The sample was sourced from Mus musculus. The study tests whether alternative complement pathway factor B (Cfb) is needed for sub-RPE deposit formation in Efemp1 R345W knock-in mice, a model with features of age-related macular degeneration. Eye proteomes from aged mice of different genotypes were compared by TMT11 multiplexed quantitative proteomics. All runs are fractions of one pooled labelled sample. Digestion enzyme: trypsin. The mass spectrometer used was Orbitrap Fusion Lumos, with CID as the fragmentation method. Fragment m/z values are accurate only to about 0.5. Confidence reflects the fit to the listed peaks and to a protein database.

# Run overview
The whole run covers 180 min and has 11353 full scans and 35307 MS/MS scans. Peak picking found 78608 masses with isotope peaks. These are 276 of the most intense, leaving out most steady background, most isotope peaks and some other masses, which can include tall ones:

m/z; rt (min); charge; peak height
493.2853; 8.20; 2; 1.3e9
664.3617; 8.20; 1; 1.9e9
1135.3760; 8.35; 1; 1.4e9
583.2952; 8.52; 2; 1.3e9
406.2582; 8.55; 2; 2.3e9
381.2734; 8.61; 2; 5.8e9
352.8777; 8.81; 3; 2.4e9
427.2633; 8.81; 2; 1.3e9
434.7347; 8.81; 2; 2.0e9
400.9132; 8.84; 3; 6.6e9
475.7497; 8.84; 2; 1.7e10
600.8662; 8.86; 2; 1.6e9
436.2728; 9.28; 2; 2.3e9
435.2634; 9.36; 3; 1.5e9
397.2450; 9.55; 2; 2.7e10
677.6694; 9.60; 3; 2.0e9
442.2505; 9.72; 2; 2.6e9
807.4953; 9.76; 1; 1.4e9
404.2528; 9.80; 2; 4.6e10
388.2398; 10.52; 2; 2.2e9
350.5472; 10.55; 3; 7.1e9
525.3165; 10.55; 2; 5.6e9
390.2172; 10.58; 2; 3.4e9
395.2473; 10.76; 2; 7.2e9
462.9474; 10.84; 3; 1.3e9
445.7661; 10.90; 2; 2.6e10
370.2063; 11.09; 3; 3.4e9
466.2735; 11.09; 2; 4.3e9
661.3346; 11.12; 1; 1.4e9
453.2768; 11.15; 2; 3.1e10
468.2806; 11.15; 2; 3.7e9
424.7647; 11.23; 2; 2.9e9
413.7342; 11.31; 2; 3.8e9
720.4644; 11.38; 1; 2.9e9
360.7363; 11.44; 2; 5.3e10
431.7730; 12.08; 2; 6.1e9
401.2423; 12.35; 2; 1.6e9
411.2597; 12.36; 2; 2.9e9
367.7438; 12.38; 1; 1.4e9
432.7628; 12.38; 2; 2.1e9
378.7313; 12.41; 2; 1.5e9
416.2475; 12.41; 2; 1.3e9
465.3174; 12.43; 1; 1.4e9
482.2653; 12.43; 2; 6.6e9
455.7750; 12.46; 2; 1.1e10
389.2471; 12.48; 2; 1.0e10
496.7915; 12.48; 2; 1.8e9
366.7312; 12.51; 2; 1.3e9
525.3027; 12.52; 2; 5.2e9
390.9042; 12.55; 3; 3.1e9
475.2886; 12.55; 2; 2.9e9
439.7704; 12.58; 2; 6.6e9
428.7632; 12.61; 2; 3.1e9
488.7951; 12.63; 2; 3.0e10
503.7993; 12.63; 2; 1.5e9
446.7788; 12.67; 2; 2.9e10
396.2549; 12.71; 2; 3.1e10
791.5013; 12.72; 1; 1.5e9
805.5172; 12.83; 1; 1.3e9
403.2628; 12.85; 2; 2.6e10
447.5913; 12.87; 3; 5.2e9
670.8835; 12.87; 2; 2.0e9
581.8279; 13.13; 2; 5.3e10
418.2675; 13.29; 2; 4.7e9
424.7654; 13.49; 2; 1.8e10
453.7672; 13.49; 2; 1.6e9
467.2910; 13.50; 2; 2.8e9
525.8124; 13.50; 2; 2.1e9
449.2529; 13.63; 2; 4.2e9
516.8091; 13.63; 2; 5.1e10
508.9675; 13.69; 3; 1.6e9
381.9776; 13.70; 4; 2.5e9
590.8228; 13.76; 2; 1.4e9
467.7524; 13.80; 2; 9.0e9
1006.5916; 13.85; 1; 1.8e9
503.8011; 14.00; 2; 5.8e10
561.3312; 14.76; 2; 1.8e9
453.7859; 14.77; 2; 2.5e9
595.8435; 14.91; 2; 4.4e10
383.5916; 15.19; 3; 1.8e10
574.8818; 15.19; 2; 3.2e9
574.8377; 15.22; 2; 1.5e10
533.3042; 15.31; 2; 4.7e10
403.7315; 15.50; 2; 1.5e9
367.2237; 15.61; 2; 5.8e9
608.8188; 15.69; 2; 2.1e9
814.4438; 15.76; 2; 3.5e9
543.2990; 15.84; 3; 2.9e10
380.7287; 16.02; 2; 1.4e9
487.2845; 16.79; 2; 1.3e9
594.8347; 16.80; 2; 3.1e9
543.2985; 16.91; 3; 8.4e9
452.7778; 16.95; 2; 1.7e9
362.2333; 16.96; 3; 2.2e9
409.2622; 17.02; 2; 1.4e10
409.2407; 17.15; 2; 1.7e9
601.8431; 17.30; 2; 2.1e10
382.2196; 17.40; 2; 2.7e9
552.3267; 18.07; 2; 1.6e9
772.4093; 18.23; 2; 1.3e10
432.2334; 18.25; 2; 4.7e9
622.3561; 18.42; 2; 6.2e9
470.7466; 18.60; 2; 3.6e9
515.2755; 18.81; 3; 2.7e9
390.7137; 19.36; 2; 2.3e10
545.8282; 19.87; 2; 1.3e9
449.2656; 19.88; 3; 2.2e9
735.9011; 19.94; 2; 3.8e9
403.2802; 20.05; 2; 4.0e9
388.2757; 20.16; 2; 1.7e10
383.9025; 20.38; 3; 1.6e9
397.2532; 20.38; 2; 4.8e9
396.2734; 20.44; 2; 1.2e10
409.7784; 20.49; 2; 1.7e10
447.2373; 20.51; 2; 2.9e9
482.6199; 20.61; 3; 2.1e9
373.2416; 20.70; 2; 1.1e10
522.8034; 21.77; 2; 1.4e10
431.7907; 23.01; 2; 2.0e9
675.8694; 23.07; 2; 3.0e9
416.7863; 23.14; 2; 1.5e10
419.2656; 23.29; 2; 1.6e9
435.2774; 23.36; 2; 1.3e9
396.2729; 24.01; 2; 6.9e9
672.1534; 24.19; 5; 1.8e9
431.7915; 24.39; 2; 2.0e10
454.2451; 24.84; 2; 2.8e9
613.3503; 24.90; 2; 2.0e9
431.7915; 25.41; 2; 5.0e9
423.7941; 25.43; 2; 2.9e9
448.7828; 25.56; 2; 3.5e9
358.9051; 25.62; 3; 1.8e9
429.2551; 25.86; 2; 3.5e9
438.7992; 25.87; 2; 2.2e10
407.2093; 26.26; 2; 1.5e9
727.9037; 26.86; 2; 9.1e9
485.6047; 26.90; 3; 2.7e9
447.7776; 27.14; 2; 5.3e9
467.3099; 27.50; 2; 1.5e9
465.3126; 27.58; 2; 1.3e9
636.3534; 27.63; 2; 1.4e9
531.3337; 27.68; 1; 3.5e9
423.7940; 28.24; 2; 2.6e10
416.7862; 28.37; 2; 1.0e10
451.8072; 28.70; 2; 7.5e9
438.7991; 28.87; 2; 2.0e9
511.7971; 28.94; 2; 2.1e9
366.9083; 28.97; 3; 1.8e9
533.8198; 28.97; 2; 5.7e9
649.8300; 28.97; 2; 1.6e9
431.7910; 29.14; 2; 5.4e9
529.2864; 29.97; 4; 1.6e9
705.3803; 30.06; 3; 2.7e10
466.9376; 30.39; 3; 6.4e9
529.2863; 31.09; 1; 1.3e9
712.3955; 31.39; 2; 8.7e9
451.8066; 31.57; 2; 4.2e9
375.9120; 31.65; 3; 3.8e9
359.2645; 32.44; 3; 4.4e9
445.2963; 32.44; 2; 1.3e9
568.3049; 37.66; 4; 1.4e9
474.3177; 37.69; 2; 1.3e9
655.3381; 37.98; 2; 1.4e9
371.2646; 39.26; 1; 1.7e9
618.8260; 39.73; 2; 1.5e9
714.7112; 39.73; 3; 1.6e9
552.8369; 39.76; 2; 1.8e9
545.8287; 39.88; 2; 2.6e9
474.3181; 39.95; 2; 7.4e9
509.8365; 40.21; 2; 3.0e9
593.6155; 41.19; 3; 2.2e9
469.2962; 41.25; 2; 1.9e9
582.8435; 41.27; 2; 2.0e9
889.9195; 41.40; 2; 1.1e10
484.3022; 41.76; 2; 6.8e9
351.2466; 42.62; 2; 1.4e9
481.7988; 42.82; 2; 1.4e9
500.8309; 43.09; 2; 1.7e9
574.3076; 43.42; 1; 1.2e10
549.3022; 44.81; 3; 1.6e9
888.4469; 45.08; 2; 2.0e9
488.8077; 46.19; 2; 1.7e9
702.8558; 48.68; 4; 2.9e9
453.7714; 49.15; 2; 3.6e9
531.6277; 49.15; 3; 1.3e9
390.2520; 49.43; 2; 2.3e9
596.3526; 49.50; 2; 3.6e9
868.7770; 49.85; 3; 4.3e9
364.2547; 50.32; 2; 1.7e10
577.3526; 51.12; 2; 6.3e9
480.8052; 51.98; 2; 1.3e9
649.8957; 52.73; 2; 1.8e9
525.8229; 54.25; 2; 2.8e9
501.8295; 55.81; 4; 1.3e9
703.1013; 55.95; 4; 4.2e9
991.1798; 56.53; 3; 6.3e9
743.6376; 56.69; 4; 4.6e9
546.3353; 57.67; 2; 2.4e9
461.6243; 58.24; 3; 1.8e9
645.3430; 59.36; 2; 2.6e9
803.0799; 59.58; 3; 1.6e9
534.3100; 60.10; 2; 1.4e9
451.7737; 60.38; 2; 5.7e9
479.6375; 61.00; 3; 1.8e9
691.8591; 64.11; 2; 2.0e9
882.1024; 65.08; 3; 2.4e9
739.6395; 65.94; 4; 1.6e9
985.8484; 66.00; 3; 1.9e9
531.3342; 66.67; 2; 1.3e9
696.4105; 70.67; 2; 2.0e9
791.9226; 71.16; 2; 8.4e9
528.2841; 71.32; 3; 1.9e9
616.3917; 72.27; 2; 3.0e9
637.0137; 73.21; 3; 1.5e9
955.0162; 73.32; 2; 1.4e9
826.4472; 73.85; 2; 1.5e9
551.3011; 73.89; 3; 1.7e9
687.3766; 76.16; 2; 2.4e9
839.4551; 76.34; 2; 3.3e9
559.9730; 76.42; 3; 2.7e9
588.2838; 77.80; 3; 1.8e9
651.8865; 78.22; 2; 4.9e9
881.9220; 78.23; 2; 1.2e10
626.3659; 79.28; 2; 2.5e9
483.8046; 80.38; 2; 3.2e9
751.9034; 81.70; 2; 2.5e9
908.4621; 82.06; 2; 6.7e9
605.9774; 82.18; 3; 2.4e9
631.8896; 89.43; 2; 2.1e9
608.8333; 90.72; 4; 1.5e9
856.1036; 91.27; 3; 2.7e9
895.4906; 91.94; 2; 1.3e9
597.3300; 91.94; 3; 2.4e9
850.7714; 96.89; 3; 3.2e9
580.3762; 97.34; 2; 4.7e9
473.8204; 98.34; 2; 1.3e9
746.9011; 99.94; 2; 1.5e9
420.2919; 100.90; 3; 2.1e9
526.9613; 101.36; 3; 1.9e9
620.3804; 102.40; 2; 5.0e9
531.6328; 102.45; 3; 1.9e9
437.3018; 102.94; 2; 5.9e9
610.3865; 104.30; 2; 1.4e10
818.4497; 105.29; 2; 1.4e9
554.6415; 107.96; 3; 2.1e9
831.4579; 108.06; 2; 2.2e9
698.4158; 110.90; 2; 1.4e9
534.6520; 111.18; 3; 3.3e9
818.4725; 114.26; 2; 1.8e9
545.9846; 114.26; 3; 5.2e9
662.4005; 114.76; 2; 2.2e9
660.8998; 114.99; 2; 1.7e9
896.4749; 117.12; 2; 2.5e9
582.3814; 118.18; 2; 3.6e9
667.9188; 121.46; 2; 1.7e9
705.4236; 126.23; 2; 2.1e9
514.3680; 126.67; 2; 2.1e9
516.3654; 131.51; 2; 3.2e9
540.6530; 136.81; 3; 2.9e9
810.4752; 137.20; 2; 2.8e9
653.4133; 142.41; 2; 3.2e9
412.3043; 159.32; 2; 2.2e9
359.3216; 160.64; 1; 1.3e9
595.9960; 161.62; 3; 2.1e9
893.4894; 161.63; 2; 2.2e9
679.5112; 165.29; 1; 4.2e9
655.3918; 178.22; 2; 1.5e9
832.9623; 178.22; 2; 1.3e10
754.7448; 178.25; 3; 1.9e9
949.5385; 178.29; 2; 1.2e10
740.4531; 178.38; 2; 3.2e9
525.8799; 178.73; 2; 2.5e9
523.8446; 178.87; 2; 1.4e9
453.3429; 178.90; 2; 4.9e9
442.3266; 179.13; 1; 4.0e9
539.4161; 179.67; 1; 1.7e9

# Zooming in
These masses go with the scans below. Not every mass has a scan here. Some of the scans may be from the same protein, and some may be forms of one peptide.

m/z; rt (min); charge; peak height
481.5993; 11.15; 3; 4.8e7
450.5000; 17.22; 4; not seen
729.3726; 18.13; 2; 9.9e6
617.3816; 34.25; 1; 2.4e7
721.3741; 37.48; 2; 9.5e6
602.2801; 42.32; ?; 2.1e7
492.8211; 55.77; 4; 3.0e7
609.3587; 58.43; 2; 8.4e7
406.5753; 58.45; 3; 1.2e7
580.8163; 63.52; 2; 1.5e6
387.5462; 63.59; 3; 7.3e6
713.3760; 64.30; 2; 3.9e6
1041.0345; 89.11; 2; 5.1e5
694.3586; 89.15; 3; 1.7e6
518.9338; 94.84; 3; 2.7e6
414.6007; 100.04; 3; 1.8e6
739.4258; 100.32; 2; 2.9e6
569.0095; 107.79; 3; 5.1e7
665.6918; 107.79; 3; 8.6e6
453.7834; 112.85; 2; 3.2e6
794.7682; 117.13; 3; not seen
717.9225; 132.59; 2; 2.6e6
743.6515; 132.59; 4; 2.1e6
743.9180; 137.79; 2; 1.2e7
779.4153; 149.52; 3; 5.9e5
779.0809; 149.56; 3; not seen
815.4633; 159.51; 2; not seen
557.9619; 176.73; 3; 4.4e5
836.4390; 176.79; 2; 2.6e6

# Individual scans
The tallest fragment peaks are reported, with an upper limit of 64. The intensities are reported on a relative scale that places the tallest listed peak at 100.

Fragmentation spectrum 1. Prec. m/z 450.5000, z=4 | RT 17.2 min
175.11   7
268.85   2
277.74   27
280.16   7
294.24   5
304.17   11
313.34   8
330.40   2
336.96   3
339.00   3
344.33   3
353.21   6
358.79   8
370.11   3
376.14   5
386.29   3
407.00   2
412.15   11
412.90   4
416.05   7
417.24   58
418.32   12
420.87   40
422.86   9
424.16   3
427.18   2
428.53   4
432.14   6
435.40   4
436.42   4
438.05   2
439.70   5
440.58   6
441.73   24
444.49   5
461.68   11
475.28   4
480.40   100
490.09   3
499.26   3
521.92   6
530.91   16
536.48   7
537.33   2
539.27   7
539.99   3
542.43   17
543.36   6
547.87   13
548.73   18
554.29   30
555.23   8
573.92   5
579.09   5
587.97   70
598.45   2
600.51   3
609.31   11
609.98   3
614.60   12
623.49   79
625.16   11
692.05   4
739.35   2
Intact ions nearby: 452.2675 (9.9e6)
Sequence: [TMT6plex]-K[TMT6plex]EQDTNAHLER
P(correct): 99%
Fragment matches:
y1: 175.11
y4++: 277.74
y2: 304.17
b2++: 358.79
y3: 417.24
y3 isotope: 418.32
y7++: 420.87
b3++: 422.86
b8+++: 461.68
b4++: 480.40
b5++: 530.91
y9++: 542.43
y4: 554.29
y4 isotope: 555.23
b6++: 587.97
b7++: 623.49
y6: 739.35

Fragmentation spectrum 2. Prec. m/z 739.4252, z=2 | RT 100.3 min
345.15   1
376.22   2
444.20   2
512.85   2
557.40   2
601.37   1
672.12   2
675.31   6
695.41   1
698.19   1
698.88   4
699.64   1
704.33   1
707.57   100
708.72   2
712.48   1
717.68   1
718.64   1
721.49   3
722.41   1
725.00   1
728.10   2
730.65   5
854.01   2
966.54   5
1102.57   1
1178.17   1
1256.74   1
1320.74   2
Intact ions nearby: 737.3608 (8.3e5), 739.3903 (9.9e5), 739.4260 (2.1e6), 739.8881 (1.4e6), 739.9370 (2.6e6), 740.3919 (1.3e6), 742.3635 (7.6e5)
Sequence: [TMT6plex]-DVEMRLEK[TMT6plex]
P(correct): 30%
Other possibilities: [TMT6plex]-DVLM[Oxidation]NNGLK[TMT6plex] [30%]
The fragments do not clearly separate these candidates.
Fragment matches for the first candidate:
b4: 704.33
parent-H2O++: 730.65
b7: 1102.57

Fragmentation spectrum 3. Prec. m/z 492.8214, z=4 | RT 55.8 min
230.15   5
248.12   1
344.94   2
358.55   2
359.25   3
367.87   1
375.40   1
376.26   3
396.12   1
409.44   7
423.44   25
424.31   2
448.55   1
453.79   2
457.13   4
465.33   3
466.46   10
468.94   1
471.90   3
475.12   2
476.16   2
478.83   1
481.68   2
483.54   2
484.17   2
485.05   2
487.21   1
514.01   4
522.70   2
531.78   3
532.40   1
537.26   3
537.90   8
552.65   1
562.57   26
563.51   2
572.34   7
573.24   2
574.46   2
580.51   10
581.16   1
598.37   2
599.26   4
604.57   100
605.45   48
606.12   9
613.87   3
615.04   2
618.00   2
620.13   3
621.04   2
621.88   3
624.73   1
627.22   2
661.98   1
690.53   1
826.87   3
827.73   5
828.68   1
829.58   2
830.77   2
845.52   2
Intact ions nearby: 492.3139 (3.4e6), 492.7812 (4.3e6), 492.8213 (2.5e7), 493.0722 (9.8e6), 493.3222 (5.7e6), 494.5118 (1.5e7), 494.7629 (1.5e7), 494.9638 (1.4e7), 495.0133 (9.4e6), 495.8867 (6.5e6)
Sequence: [TMT6plex]-EK[TMT6plex]EPPK[TMT6plex]PVK[TMT6plex]
P(correct): 99%
Fragment matches:
y1: 376.26
b3++: 423.44
y4++: 465.33
b6+++: 466.46
b4++: 471.90
y5++: 514.01
y6++: 562.57
y3: 572.34
y3 isotope: 573.24

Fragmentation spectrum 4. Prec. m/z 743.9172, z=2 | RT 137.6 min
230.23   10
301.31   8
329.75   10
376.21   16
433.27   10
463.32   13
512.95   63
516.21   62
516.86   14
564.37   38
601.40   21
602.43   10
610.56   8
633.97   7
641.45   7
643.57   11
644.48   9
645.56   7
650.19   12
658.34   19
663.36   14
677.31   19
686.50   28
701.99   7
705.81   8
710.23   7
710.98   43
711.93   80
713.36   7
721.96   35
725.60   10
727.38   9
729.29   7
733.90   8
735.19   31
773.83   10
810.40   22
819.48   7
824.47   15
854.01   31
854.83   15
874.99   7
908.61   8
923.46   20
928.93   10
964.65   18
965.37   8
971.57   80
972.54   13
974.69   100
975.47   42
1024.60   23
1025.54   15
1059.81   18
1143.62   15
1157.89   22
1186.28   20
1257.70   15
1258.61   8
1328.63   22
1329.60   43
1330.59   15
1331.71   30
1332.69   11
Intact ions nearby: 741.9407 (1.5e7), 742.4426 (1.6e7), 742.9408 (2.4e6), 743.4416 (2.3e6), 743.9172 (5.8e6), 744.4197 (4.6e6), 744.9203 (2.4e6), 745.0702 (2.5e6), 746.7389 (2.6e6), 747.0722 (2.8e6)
Sequence: [TMT6plex]-NGDFFITSK[TMT6plex]
P(correct): 99%
Fragment matches:
y1: 376.21
y2: 463.32
b3: 516.21
y3: 564.37
b4: 663.36
y4: 677.31
parent-H2O++: 735.19
b5: 810.40
y5: 824.47
b6: 923.46
y6: 971.57
y6 isotope: 972.54
b7: 1024.60
b7 isotope: 1025.54
y8: 1143.62

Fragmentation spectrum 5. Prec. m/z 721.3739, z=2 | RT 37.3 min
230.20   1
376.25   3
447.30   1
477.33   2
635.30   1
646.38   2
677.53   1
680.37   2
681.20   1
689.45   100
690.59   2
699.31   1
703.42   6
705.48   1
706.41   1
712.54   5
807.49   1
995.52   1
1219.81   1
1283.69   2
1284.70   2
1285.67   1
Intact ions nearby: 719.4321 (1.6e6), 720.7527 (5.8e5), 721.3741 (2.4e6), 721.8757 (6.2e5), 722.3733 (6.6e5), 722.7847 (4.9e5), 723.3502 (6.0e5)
Sequence: [TMT6plex]-EM[Oxidation]ETMQAK[TMT6plex]
P(correct): 98%
Fragment matches:
y1: 376.25
y2: 447.30
b3: 635.30
y4-NH3: 689.45
y4-NH3 isotope: 690.59
parent-H2O++: 712.54
b6: 995.52

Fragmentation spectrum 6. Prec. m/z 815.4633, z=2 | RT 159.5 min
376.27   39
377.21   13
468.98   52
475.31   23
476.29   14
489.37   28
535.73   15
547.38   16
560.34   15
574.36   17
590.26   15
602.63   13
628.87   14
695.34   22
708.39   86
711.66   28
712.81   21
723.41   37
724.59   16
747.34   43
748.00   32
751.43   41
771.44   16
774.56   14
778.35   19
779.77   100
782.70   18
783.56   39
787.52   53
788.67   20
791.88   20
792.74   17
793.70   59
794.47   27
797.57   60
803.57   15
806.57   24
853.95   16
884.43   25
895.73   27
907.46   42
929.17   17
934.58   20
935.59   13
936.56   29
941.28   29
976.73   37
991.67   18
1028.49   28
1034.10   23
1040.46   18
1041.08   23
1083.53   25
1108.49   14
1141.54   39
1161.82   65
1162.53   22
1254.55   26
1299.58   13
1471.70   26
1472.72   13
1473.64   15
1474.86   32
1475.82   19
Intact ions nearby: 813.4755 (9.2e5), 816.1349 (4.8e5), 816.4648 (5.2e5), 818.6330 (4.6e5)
Sequence: [TMT6plex]-TSEFNVYALK[TMT6plex]
P(correct): 99%
Fragment matches:
y1: 376.27
y1 isotope: 377.21
y6++: 468.98
y2: 489.37
b3: 547.38
y3: 560.34
y4: 723.41
y4 isotope: 724.59
parent-H2O++: 806.57
b6: 907.46
y6: 936.56
y7: 1083.53
b8: 1141.54
b9: 1254.55
y9: 1299.58

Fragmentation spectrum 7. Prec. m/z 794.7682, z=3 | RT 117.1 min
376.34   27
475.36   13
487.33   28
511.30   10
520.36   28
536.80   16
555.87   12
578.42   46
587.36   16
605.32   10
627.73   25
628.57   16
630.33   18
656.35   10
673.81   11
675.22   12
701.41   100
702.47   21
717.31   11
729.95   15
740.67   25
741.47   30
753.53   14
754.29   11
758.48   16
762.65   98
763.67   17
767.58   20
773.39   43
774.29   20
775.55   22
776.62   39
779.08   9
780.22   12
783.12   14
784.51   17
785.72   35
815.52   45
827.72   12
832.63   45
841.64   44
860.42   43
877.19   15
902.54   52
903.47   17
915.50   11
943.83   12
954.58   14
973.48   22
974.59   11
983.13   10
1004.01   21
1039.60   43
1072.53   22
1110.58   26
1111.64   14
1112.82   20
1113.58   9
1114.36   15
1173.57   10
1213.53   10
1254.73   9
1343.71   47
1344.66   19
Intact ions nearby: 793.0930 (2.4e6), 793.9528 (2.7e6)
Sequence: [TMT6plex]-STPDTELVTVAHSNPEVK[TMT6plex]
P(correct): 99%
Fragment matches:
y1: 376.34
y2: 475.36
a3: 487.33
y7++: 520.36
y8++: 555.87
b9-H2O++: 578.42
b9++ or y3-NH3: 587.36
y9++: 605.32
b4: 630.33
y4: 701.41
y4 isotope: 702.47
b13-H2O++: 775.55
b13++: 784.51
y5: 815.52
b14-H2O++: 832.63
b14++: 841.64
b6: 860.42
y14++: 877.19
y6: 902.54
y6 isotope: 903.47
b16++: 954.58
b7: 973.48
b7 isotope: 974.59
y16++: 983.13
b17++: 1004.01
y7: 1039.60
b8: 1072.53
y8: 1110.58
y8 isotope: 1111.64
b9: 1173.57
b11: 1343.71
b11 isotope: 1344.66

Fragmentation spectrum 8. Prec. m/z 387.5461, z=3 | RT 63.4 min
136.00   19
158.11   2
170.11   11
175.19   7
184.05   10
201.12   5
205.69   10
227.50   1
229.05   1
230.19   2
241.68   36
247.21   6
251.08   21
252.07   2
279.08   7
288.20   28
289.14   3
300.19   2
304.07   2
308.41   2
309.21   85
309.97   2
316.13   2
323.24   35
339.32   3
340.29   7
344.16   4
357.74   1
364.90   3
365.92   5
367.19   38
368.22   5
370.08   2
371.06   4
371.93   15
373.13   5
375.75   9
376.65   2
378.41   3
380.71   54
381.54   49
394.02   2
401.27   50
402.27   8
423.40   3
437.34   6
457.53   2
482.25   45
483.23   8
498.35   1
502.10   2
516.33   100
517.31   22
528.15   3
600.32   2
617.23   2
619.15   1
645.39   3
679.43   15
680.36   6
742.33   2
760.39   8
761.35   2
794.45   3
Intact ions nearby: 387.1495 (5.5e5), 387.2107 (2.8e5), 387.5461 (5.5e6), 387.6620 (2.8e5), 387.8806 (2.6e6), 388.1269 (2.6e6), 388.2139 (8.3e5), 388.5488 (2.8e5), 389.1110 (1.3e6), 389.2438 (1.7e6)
Sequence: [TMT6plex]-HDYDLLR
P(correct): 99%
Fragment matches:
imm Y: 136.00
y1: 175.19
b1++: 184.05
y3++: 201.12
b2++: 241.68
y2: 288.20
b3++: 323.24
a1: 339.32
y5++: 340.29
b1: 367.19
b1 isotope: 368.22
b4-H2O++: 371.93
b4++: 380.71
y3: 401.27
y3 isotope: 402.27
b5++: 437.34
b2: 482.25
b2 isotope: 483.23
y4: 516.33
y4 isotope: 517.31
b3: 645.39
y5: 679.43
y5 isotope: 680.36
b4-H2O: 742.33
b4: 760.39
b4 isotope: 761.35
y6: 794.45

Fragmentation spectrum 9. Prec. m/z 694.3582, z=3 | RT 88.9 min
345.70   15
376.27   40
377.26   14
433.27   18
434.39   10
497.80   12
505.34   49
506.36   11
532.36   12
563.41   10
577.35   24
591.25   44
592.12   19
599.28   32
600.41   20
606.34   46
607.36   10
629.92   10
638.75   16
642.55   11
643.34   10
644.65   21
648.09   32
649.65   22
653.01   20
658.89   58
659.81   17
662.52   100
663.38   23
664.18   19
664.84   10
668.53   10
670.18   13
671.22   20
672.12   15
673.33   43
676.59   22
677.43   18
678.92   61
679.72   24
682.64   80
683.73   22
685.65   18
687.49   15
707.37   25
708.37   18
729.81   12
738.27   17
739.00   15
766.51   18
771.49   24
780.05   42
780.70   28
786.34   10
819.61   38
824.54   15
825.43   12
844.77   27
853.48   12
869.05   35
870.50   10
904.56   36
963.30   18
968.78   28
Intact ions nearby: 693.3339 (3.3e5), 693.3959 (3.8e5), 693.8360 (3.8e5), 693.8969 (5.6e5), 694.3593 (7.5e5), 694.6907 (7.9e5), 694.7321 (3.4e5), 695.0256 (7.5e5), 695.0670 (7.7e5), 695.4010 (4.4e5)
Sequence: [TMT6plex]-SNC[Carbamidomethyl]VPPPETYTTEK[TMT6plex]
P(correct): 99%
Fragment matches:
y1: 376.27
y1 isotope: 377.26
y2: 505.34
y2 isotope: 506.36
b3: 591.25
b3 isotope: 592.12
y8++: 599.28
y3: 606.34
y3 isotope: 607.36
y9++: 648.09
b4-NH3: 673.33
b10-H2O++: 678.92
y4: 707.37
b11++: 738.27
b12-H2O++: 780.05
b13++ or y5-NH3: 853.48
y5: 870.50

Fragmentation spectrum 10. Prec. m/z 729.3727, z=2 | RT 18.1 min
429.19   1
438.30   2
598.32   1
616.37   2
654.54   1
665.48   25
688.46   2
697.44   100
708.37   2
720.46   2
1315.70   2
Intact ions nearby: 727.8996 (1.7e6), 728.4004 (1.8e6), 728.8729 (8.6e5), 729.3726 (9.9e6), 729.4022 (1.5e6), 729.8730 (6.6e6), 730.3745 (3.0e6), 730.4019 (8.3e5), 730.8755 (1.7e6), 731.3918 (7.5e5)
Sequence: [TMT6plex]-EM[Oxidation]ETM[Oxidation]QAK[TMT6plex]
P(correct): 60%
Fragment matches:
a4: 708.37

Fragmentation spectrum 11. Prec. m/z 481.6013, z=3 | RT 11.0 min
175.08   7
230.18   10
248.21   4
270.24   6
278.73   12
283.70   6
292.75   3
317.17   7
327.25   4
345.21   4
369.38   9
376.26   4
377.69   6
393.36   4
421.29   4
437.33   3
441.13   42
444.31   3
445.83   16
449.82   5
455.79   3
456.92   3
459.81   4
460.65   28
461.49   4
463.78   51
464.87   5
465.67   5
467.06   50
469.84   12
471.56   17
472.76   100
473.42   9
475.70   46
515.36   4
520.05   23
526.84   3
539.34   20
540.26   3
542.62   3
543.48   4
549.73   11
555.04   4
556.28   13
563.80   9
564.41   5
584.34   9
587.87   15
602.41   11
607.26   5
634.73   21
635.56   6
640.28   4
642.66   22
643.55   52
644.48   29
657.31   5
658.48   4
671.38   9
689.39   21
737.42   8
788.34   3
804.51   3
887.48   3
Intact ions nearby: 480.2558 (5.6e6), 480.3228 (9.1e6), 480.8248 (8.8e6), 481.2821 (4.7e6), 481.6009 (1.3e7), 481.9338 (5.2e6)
Sequence: [TMT6plex]-SPTSSPTPQRR
P(correct): 99%
Fragment matches:
y1: 175.08
y3++: 230.18
y4++: 278.73
b1: 317.17
b5++: 345.21
y6++: 377.69
y7++: 421.29
y3-H2O: 441.13
b7++: 444.31
parent-H2O+++: 475.70
y4-NH3: 539.34
y4-NH3 isotope: 540.26
y4: 556.28
y10++: 563.80
b4-H2O: 584.34
b4: 602.41
b10++: 634.73
y5: 657.31
b5-H2O: 671.38
b5: 689.39
y6-NH3: 737.42
b7: 887.48

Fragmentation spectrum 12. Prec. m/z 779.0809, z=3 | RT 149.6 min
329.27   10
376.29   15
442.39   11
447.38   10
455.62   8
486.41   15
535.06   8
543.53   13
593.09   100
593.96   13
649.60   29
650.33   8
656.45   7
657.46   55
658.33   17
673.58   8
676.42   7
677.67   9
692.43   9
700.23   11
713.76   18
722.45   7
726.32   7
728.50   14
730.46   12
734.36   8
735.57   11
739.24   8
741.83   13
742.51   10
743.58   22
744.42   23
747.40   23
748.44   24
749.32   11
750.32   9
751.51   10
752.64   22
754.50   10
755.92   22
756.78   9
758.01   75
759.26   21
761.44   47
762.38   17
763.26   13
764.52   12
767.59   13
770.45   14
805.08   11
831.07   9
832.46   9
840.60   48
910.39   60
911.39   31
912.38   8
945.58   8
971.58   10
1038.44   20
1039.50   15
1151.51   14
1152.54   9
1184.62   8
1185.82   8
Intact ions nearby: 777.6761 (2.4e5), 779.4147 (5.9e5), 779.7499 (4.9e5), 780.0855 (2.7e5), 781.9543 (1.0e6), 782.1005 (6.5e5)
Sequence: [TMT6plex]-VLTGTGNVNVIQPDYAM[Oxidation]AAR
P(correct): 90%
Fragment matches:
b1: 329.27
b2: 442.39
y5: 535.06
b3 or b9++: 543.53
b10++: 593.09
b11++: 649.60
b12++: 713.76
a6: 730.46
y8: 910.39
y8 isotope: 911.39
b8: 971.58
y9: 1038.44
y9 isotope: 1039.50
y10: 1151.51
y10 isotope: 1152.54
b10: 1184.62

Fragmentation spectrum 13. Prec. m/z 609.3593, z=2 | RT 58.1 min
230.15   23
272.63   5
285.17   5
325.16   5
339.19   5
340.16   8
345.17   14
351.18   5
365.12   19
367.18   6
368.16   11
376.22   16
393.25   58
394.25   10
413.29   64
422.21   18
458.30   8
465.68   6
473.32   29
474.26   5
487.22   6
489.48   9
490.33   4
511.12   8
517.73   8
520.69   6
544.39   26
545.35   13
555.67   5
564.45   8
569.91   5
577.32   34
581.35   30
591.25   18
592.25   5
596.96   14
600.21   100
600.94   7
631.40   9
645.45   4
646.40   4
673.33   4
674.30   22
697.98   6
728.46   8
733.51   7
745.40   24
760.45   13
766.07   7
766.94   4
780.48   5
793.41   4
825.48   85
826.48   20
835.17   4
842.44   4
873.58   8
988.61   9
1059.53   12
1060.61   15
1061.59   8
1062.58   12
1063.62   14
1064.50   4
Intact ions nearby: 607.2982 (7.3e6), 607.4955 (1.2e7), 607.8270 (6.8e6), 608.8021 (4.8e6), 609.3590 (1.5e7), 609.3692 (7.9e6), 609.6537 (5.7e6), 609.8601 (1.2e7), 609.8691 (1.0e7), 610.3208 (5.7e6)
Sequence: [TMT6plex]-DLSEAPK[TMT6plex]
P(correct): 99%
Fragment matches:
b1: 345.17
y1: 376.22
b2: 458.30
y2: 473.32
y2 isotope: 474.26
y3: 544.39
b3: 545.35
parent-H2O++: 600.21
a4: 646.40
y4: 673.33
b4: 674.30
b5: 745.40
y5: 760.45
b6: 842.44
y6: 873.58

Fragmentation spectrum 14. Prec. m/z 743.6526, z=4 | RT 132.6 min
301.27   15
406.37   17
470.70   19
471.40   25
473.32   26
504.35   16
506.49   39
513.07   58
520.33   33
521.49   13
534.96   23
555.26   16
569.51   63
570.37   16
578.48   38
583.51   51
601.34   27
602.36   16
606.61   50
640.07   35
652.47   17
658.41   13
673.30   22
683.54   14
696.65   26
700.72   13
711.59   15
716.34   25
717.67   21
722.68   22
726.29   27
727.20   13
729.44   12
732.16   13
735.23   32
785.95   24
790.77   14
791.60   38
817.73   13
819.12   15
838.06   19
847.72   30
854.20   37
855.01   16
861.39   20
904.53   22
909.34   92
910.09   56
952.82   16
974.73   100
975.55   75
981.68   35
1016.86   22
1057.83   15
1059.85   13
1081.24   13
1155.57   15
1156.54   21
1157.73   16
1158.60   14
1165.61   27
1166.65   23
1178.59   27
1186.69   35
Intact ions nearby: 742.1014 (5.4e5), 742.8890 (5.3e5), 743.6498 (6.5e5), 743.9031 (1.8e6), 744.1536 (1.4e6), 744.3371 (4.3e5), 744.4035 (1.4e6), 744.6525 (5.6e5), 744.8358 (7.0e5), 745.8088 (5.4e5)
Sequence: [TMT6plex]-TSHQQEAGSPSLQLLPSIEEHPK[TMT6plex]
P(correct): 99%
Fragment matches:
b5++: 406.37
b6++: 470.70
y2: 473.32
b7++: 506.49
b8++ or y7++: 534.96
b3: 555.26
b9++: 578.48
y8++: 583.51
y14+++: 606.61
y9++: 640.07
b4: 683.54
y10++: 696.65
b13++: 790.77
b14++: 847.72
y14++: 909.34
y15++ or b16++: 952.82
y6: 981.68
y17++: 1016.86
y18++: 1081.24
b9: 1155.57
y8: 1165.61
y8 isotope: 1166.65

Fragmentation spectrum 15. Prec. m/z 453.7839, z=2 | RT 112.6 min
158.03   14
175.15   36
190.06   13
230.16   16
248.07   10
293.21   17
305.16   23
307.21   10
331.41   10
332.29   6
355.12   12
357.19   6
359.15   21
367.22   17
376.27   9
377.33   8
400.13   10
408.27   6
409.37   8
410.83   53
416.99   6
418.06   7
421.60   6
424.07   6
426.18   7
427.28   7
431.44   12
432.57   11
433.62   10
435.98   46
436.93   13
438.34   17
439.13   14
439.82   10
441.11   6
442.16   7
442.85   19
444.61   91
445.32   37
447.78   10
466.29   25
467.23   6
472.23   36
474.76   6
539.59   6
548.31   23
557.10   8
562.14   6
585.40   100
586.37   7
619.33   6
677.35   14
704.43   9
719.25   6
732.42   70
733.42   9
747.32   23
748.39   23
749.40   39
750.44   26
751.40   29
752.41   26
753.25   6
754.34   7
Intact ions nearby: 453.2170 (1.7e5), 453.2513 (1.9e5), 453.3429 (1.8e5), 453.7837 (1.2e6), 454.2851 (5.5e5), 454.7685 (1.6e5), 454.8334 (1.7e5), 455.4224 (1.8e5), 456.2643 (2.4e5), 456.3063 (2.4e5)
Sequence: no confident match

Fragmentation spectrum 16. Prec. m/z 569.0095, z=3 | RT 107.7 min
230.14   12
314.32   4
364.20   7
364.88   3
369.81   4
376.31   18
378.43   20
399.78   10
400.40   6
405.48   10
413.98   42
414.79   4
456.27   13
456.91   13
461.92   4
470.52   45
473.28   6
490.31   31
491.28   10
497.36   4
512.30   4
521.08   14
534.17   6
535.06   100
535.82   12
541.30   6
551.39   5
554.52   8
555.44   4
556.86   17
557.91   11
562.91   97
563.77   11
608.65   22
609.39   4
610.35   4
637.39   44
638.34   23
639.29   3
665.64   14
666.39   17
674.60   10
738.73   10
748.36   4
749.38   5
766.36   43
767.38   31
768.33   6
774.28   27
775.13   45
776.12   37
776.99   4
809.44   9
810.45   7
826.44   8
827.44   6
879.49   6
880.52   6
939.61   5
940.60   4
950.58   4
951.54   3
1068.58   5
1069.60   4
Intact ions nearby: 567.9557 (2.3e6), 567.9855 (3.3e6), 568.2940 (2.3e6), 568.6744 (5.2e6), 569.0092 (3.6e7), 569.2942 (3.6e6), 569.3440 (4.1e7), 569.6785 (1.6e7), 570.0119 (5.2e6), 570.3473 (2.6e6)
Sequence: [TMT6plex]-RQLQAIEFNK[TMT6plex]
P(correct): 99%
Fragment matches:
b3++: 314.32
y1: 376.31
b4++: 378.43
b5++: 413.98
b6++: 470.52
y2-NH3: 473.28
y2: 490.31
y2 isotope: 491.28
b2-NH3: 497.36
b7++: 535.06
parent-H2O+++: 562.91
b8++: 608.65
b3-H2O: 609.39
y3: 637.39
y3 isotope: 638.34
b9++: 665.64
y4-H2O: 748.36
y4-NH3: 749.38
y4: 766.36
b5: 826.44
y5: 879.49
b6: 939.61
b6 isotope: 940.60
y6: 950.58
b7: 1068.58
b7 isotope: 1069.60

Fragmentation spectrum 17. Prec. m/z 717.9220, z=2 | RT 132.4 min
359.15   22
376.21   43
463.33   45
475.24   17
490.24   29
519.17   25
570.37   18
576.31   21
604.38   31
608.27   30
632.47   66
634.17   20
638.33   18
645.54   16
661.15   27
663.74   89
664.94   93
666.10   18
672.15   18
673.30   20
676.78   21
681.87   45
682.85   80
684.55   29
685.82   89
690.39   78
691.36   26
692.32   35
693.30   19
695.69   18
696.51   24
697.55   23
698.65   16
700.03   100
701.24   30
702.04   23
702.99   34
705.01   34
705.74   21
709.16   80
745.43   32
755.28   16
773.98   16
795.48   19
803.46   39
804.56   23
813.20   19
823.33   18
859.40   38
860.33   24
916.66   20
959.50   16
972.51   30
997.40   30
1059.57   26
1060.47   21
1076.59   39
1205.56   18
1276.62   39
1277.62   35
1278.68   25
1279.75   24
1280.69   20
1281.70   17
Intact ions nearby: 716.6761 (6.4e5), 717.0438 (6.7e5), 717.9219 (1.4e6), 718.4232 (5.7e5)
Sequence: [TMT6plex]-EC[Carbamidomethyl]LINISK[TMT6plex]
P(correct): 99%
Fragment matches:
b1: 359.15
y1: 376.21
y2: 463.33
b2: 519.17
y3: 576.31
a3: 604.38
y4: 690.39
y4 isotope: 691.36
parent-H2O++: 709.16
b4: 745.43
y5: 803.46
y5 isotope: 804.56
b5: 859.40
b5 isotope: 860.33
y6: 916.66
b6: 972.51
b7: 1059.57
b7 isotope: 1060.47
y7: 1076.59

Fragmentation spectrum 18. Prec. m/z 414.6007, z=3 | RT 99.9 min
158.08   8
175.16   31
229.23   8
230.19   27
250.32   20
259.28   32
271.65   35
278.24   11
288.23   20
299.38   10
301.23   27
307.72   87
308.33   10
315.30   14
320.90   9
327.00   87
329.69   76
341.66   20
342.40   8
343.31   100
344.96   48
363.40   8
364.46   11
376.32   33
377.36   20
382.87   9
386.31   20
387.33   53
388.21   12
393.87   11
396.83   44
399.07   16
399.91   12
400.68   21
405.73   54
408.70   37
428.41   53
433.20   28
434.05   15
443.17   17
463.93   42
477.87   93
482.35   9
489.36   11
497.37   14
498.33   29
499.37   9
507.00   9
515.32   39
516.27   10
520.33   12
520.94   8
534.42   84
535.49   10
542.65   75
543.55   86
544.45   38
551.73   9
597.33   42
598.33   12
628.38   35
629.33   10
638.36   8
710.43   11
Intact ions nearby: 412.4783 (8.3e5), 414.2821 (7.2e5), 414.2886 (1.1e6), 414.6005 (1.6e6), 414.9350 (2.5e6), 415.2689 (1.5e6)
Sequence: [TMT6plex]-LRDIQVLR
P(correct): 99%
Fragment matches:
y1-NH3: 158.08
y1: 175.16
b2++: 250.32
y2: 288.23
b3++: 307.72
b1: 343.31
y6-H2O++: 363.40
b4++: 364.46
y3: 387.33
y3 isotope: 388.21
parent-H2O+++: 408.70
b5++: 428.41
b6++: 477.87
b2-NH3: 482.35
y4: 515.32
y4 isotope: 516.27
b7++: 534.42
y5: 628.38
y5 isotope: 629.33

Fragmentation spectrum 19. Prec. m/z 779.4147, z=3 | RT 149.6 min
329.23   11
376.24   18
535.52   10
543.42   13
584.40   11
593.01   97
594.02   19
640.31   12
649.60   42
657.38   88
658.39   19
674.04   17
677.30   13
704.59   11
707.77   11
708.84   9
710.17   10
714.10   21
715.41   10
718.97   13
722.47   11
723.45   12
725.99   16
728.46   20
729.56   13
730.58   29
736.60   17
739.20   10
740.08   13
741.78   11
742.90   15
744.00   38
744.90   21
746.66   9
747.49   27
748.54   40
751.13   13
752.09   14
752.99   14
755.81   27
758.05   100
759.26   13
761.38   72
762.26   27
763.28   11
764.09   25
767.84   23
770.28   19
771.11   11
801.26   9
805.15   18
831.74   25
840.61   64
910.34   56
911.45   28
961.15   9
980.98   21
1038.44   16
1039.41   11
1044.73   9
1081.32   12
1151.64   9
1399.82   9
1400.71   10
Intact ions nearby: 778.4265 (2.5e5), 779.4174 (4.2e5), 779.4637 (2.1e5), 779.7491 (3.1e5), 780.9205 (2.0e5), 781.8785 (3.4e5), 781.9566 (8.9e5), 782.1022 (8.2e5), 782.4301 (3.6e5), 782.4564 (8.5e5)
Sequence: [TMT6plex]-VLTGTGNVNVIQPDYAM[Oxidation]AAR at M+1
P(correct): 65%
Other possibilities: [TMT6plex]-VLTGTGNVNVIQP[Oxidation]DYAMAAR at M+1 [10%]
Localization is not certain.
Fragment matches for the first candidate:
b1: 329.23
b3: 543.42
b10++: 593.01
b11++: 649.60
b12-H2O++: 704.59
b13-H2O++: 752.99
y8: 910.34
y8 isotope: 911.45
y9: 1038.44
y9 isotope: 1039.41
b19++: 1081.32
y10: 1151.64

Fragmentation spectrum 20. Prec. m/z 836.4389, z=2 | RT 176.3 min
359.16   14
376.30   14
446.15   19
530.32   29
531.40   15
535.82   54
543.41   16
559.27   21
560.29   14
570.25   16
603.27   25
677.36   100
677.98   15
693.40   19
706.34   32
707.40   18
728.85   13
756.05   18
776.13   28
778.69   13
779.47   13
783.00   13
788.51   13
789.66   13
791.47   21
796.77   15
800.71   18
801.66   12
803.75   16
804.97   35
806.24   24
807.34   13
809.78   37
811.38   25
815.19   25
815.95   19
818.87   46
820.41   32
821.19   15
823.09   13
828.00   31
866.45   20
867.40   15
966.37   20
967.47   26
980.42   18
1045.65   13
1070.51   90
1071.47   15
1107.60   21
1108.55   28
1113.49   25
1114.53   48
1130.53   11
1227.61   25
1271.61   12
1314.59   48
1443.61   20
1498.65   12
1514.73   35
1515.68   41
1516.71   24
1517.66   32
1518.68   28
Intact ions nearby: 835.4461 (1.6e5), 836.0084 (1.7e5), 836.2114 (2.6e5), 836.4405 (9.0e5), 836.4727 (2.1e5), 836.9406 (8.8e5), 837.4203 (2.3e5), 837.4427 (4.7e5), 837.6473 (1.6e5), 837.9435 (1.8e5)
Sequence: [TMT6plex]-ESIFC[Carbamidomethyl]IQYNIR
P(correct): 90%
Fragment matches:
b1: 359.16
b2: 446.15
b3: 559.27
y5: 693.40
b4: 706.34
b4 isotope: 707.40
y6: 806.24
y6 isotope: 807.34
b5: 866.45
y7: 966.37
b7: 1107.60
y8: 1113.49

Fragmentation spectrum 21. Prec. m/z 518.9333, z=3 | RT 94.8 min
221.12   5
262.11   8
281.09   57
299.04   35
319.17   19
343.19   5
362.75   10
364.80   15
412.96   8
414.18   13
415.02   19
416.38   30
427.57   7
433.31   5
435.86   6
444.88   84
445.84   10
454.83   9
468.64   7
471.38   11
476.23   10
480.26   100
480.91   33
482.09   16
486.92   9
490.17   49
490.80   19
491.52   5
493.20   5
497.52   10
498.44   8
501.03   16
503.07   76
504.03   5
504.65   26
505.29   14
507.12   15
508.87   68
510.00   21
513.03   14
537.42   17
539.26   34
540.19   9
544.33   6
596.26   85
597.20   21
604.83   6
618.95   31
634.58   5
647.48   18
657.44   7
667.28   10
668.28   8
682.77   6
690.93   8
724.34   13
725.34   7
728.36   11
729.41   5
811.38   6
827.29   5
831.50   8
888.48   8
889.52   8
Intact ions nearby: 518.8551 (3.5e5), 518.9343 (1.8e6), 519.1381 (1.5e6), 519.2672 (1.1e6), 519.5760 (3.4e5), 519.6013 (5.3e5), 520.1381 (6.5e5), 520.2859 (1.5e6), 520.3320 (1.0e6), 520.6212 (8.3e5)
Sequence: [TMT6plex]-ISLGGACGAGGYGSR
P(correct): 99%
Fragment matches:
y2: 262.11
y3: 319.17
b1: 343.19
y8++: 362.75
y9++: 414.18
b7++: 416.38
b8-H2O++: 435.86
b8++: 444.88
b9-H2O++: 471.38
b9++: 480.26
y12++: 507.12
b10++: 508.87
parent-H2O+++: 513.03
b11++: 537.42
y5: 539.26
y5 isotope: 540.19
y6: 596.26
y6 isotope: 597.20
b12++: 618.95
b13++: 647.48
b5: 657.44
y7: 667.28
b14++: 690.93
y8: 724.34
y8 isotope: 725.34
b6: 728.36
b6 isotope: 729.41
y9: 827.29
b7: 831.50
b8: 888.48

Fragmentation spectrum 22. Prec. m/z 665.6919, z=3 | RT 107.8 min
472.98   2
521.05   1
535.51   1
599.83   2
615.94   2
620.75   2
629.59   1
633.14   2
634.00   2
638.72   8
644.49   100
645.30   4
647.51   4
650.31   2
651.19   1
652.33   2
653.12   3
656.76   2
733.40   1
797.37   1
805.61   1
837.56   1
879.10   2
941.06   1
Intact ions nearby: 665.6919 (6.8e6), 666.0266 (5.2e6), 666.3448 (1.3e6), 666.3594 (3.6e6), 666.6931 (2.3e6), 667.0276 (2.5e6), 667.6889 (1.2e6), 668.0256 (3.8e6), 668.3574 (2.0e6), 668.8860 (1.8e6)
Sequence: [TMT6plex]-RLGIGQSQEM[Oxidation]NTLFR
P(correct): 90%
Fragment matches:
b9++: 599.83

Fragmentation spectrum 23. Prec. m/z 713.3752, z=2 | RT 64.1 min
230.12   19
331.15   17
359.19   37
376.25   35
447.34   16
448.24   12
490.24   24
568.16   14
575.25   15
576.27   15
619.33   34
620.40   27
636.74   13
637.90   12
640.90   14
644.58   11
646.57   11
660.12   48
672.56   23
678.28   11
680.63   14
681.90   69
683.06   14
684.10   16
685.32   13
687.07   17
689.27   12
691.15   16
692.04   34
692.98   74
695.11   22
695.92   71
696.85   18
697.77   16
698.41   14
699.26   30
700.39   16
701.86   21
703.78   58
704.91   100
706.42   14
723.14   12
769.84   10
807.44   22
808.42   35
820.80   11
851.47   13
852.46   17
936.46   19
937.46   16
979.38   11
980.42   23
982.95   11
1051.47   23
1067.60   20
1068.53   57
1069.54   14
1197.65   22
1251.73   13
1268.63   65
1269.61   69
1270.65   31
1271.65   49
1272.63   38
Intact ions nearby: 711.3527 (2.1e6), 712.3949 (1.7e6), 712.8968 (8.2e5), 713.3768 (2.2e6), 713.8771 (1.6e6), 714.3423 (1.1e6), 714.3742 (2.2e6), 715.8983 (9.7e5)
Relative to scan 5, the neutral mass is about 16.00 Da lighter. The peaks in common include that scan's y1 and y2. Moved by the same mass: that scan's b3 to 619.33, b6 to 979.38.
Sequence: [TMT6plex]-EMETMQAK[TMT6plex]
P(correct): 99%
Fragment matches:
a1: 331.15
b1: 359.19
y1: 376.25
y2: 447.34
b2: 490.24
y3: 575.25
b3: 619.33
y4: 706.42
y5: 807.44
b5: 851.47
y6: 936.46
b6: 979.38
y7: 1067.60

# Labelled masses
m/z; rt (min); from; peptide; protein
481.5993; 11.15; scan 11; [TMT6plex]-SPTSSPTPQRR; Dnm1
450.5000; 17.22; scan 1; [TMT6plex]-K[TMT6plex]EQDTNAHLER; Myh15
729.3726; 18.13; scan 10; [TMT6plex]-EM[Oxidation]ETM[Oxidation]QAK[TMT6plex] (uncertain); Clip1, if the peptide is right
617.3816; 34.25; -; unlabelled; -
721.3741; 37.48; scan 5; [TMT6plex]-EM[Oxidation]ETMQAK[TMT6plex]; Clip1
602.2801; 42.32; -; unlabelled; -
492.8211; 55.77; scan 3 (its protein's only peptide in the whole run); [TMT6plex]-EK[TMT6plex]EPPK[TMT6plex]PVK[TMT6plex]; Ppp2r5c (rests on one peptide)
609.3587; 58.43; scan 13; [TMT6plex]-DLSEAPK[TMT6plex]; Mybphl
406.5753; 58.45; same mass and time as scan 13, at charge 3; [TMT6plex]-DLSEAPK[TMT6plex]; Mybphl
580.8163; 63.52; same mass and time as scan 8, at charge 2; [TMT6plex]-HDYDLLR; Myh15
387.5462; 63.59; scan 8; [TMT6plex]-HDYDLLR; Myh15
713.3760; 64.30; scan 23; [TMT6plex]-EMETMQAK[TMT6plex]; Clip1
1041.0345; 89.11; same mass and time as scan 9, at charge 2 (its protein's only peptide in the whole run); [TMT6plex]-SNC[Carbamidomethyl]VPPPETYTTEK[TMT6plex]; UPF0690 protein C1orf52 homolog (Q9CWU4) (rests on one peptide)
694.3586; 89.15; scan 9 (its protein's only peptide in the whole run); [TMT6plex]-SNC[Carbamidomethyl]VPPPETYTTEK[TMT6plex]; UPF0690 protein C1orf52 homolog (Q9CWU4) (rests on one peptide)
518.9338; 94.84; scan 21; [TMT6plex]-ISLGGACGAGGYGSR; Krt5 (or a close relative)
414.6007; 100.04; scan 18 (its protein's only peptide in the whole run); [TMT6plex]-LRDIQVLR; Rhpn2 (rests on one peptide)
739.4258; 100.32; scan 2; [TMT6plex]-DVEMRLEK[TMT6plex] (only a guess); -
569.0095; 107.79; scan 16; [TMT6plex]-RQLQAIEFNK[TMT6plex]; Srp72
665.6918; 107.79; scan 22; [TMT6plex]-RLGIGQSQEM[Oxidation]NTLFR; Larp1
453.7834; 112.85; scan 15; unlabelled; -
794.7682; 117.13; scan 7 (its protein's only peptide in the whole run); [TMT6plex]-STPDTELVTVAHSNPEVK[TMT6plex]; Cdk12 (rests on one peptide)
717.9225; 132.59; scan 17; [TMT6plex]-EC[Carbamidomethyl]LINISK[TMT6plex]; Nf1
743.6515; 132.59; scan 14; [TMT6plex]-TSHQQEAGSPSLQLLPSIEEHPK[TMT6plex]; Mybphl
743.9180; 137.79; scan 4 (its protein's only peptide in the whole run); [TMT6plex]-NGDFFITSK[TMT6plex]; Tyr (rests on one peptide)
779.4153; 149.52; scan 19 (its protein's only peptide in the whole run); [TMT6plex]-VLTGTGNVNVIQPDYAM[Oxidation]AAR at M+1 (uncertain); Mtg1, if the peptide is right (rests on one peptide)
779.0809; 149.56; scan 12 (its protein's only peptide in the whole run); [TMT6plex]-VLTGTGNVNVIQPDYAM[Oxidation]AAR; Mtg1 (rests on one peptide)
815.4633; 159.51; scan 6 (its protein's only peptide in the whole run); [TMT6plex]-TSEFNVYALK[TMT6plex]; Pdgfra (rests on one peptide)
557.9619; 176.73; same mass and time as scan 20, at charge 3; [TMT6plex]-ESIFC[Carbamidomethyl]IQYNIR; Myh2 (or a close relative)
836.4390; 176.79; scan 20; [TMT6plex]-ESIFC[Carbamidomethyl]IQYNIR; Myh2 (or a close relative)

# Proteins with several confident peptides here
- Scans 1 and 8: 2 peptides of Myosin, heavy chain 15 (Myh15, E9Q264). These scans cover residues 1329-1335 and 1762-1772 of its 1925 residues.
- Scans 13 and 14: 2 peptides of Myosin-binding protein H-like (Mybphl, Q5FW53). These scans cover residues 31-53 and 257-263 of its 355 residues.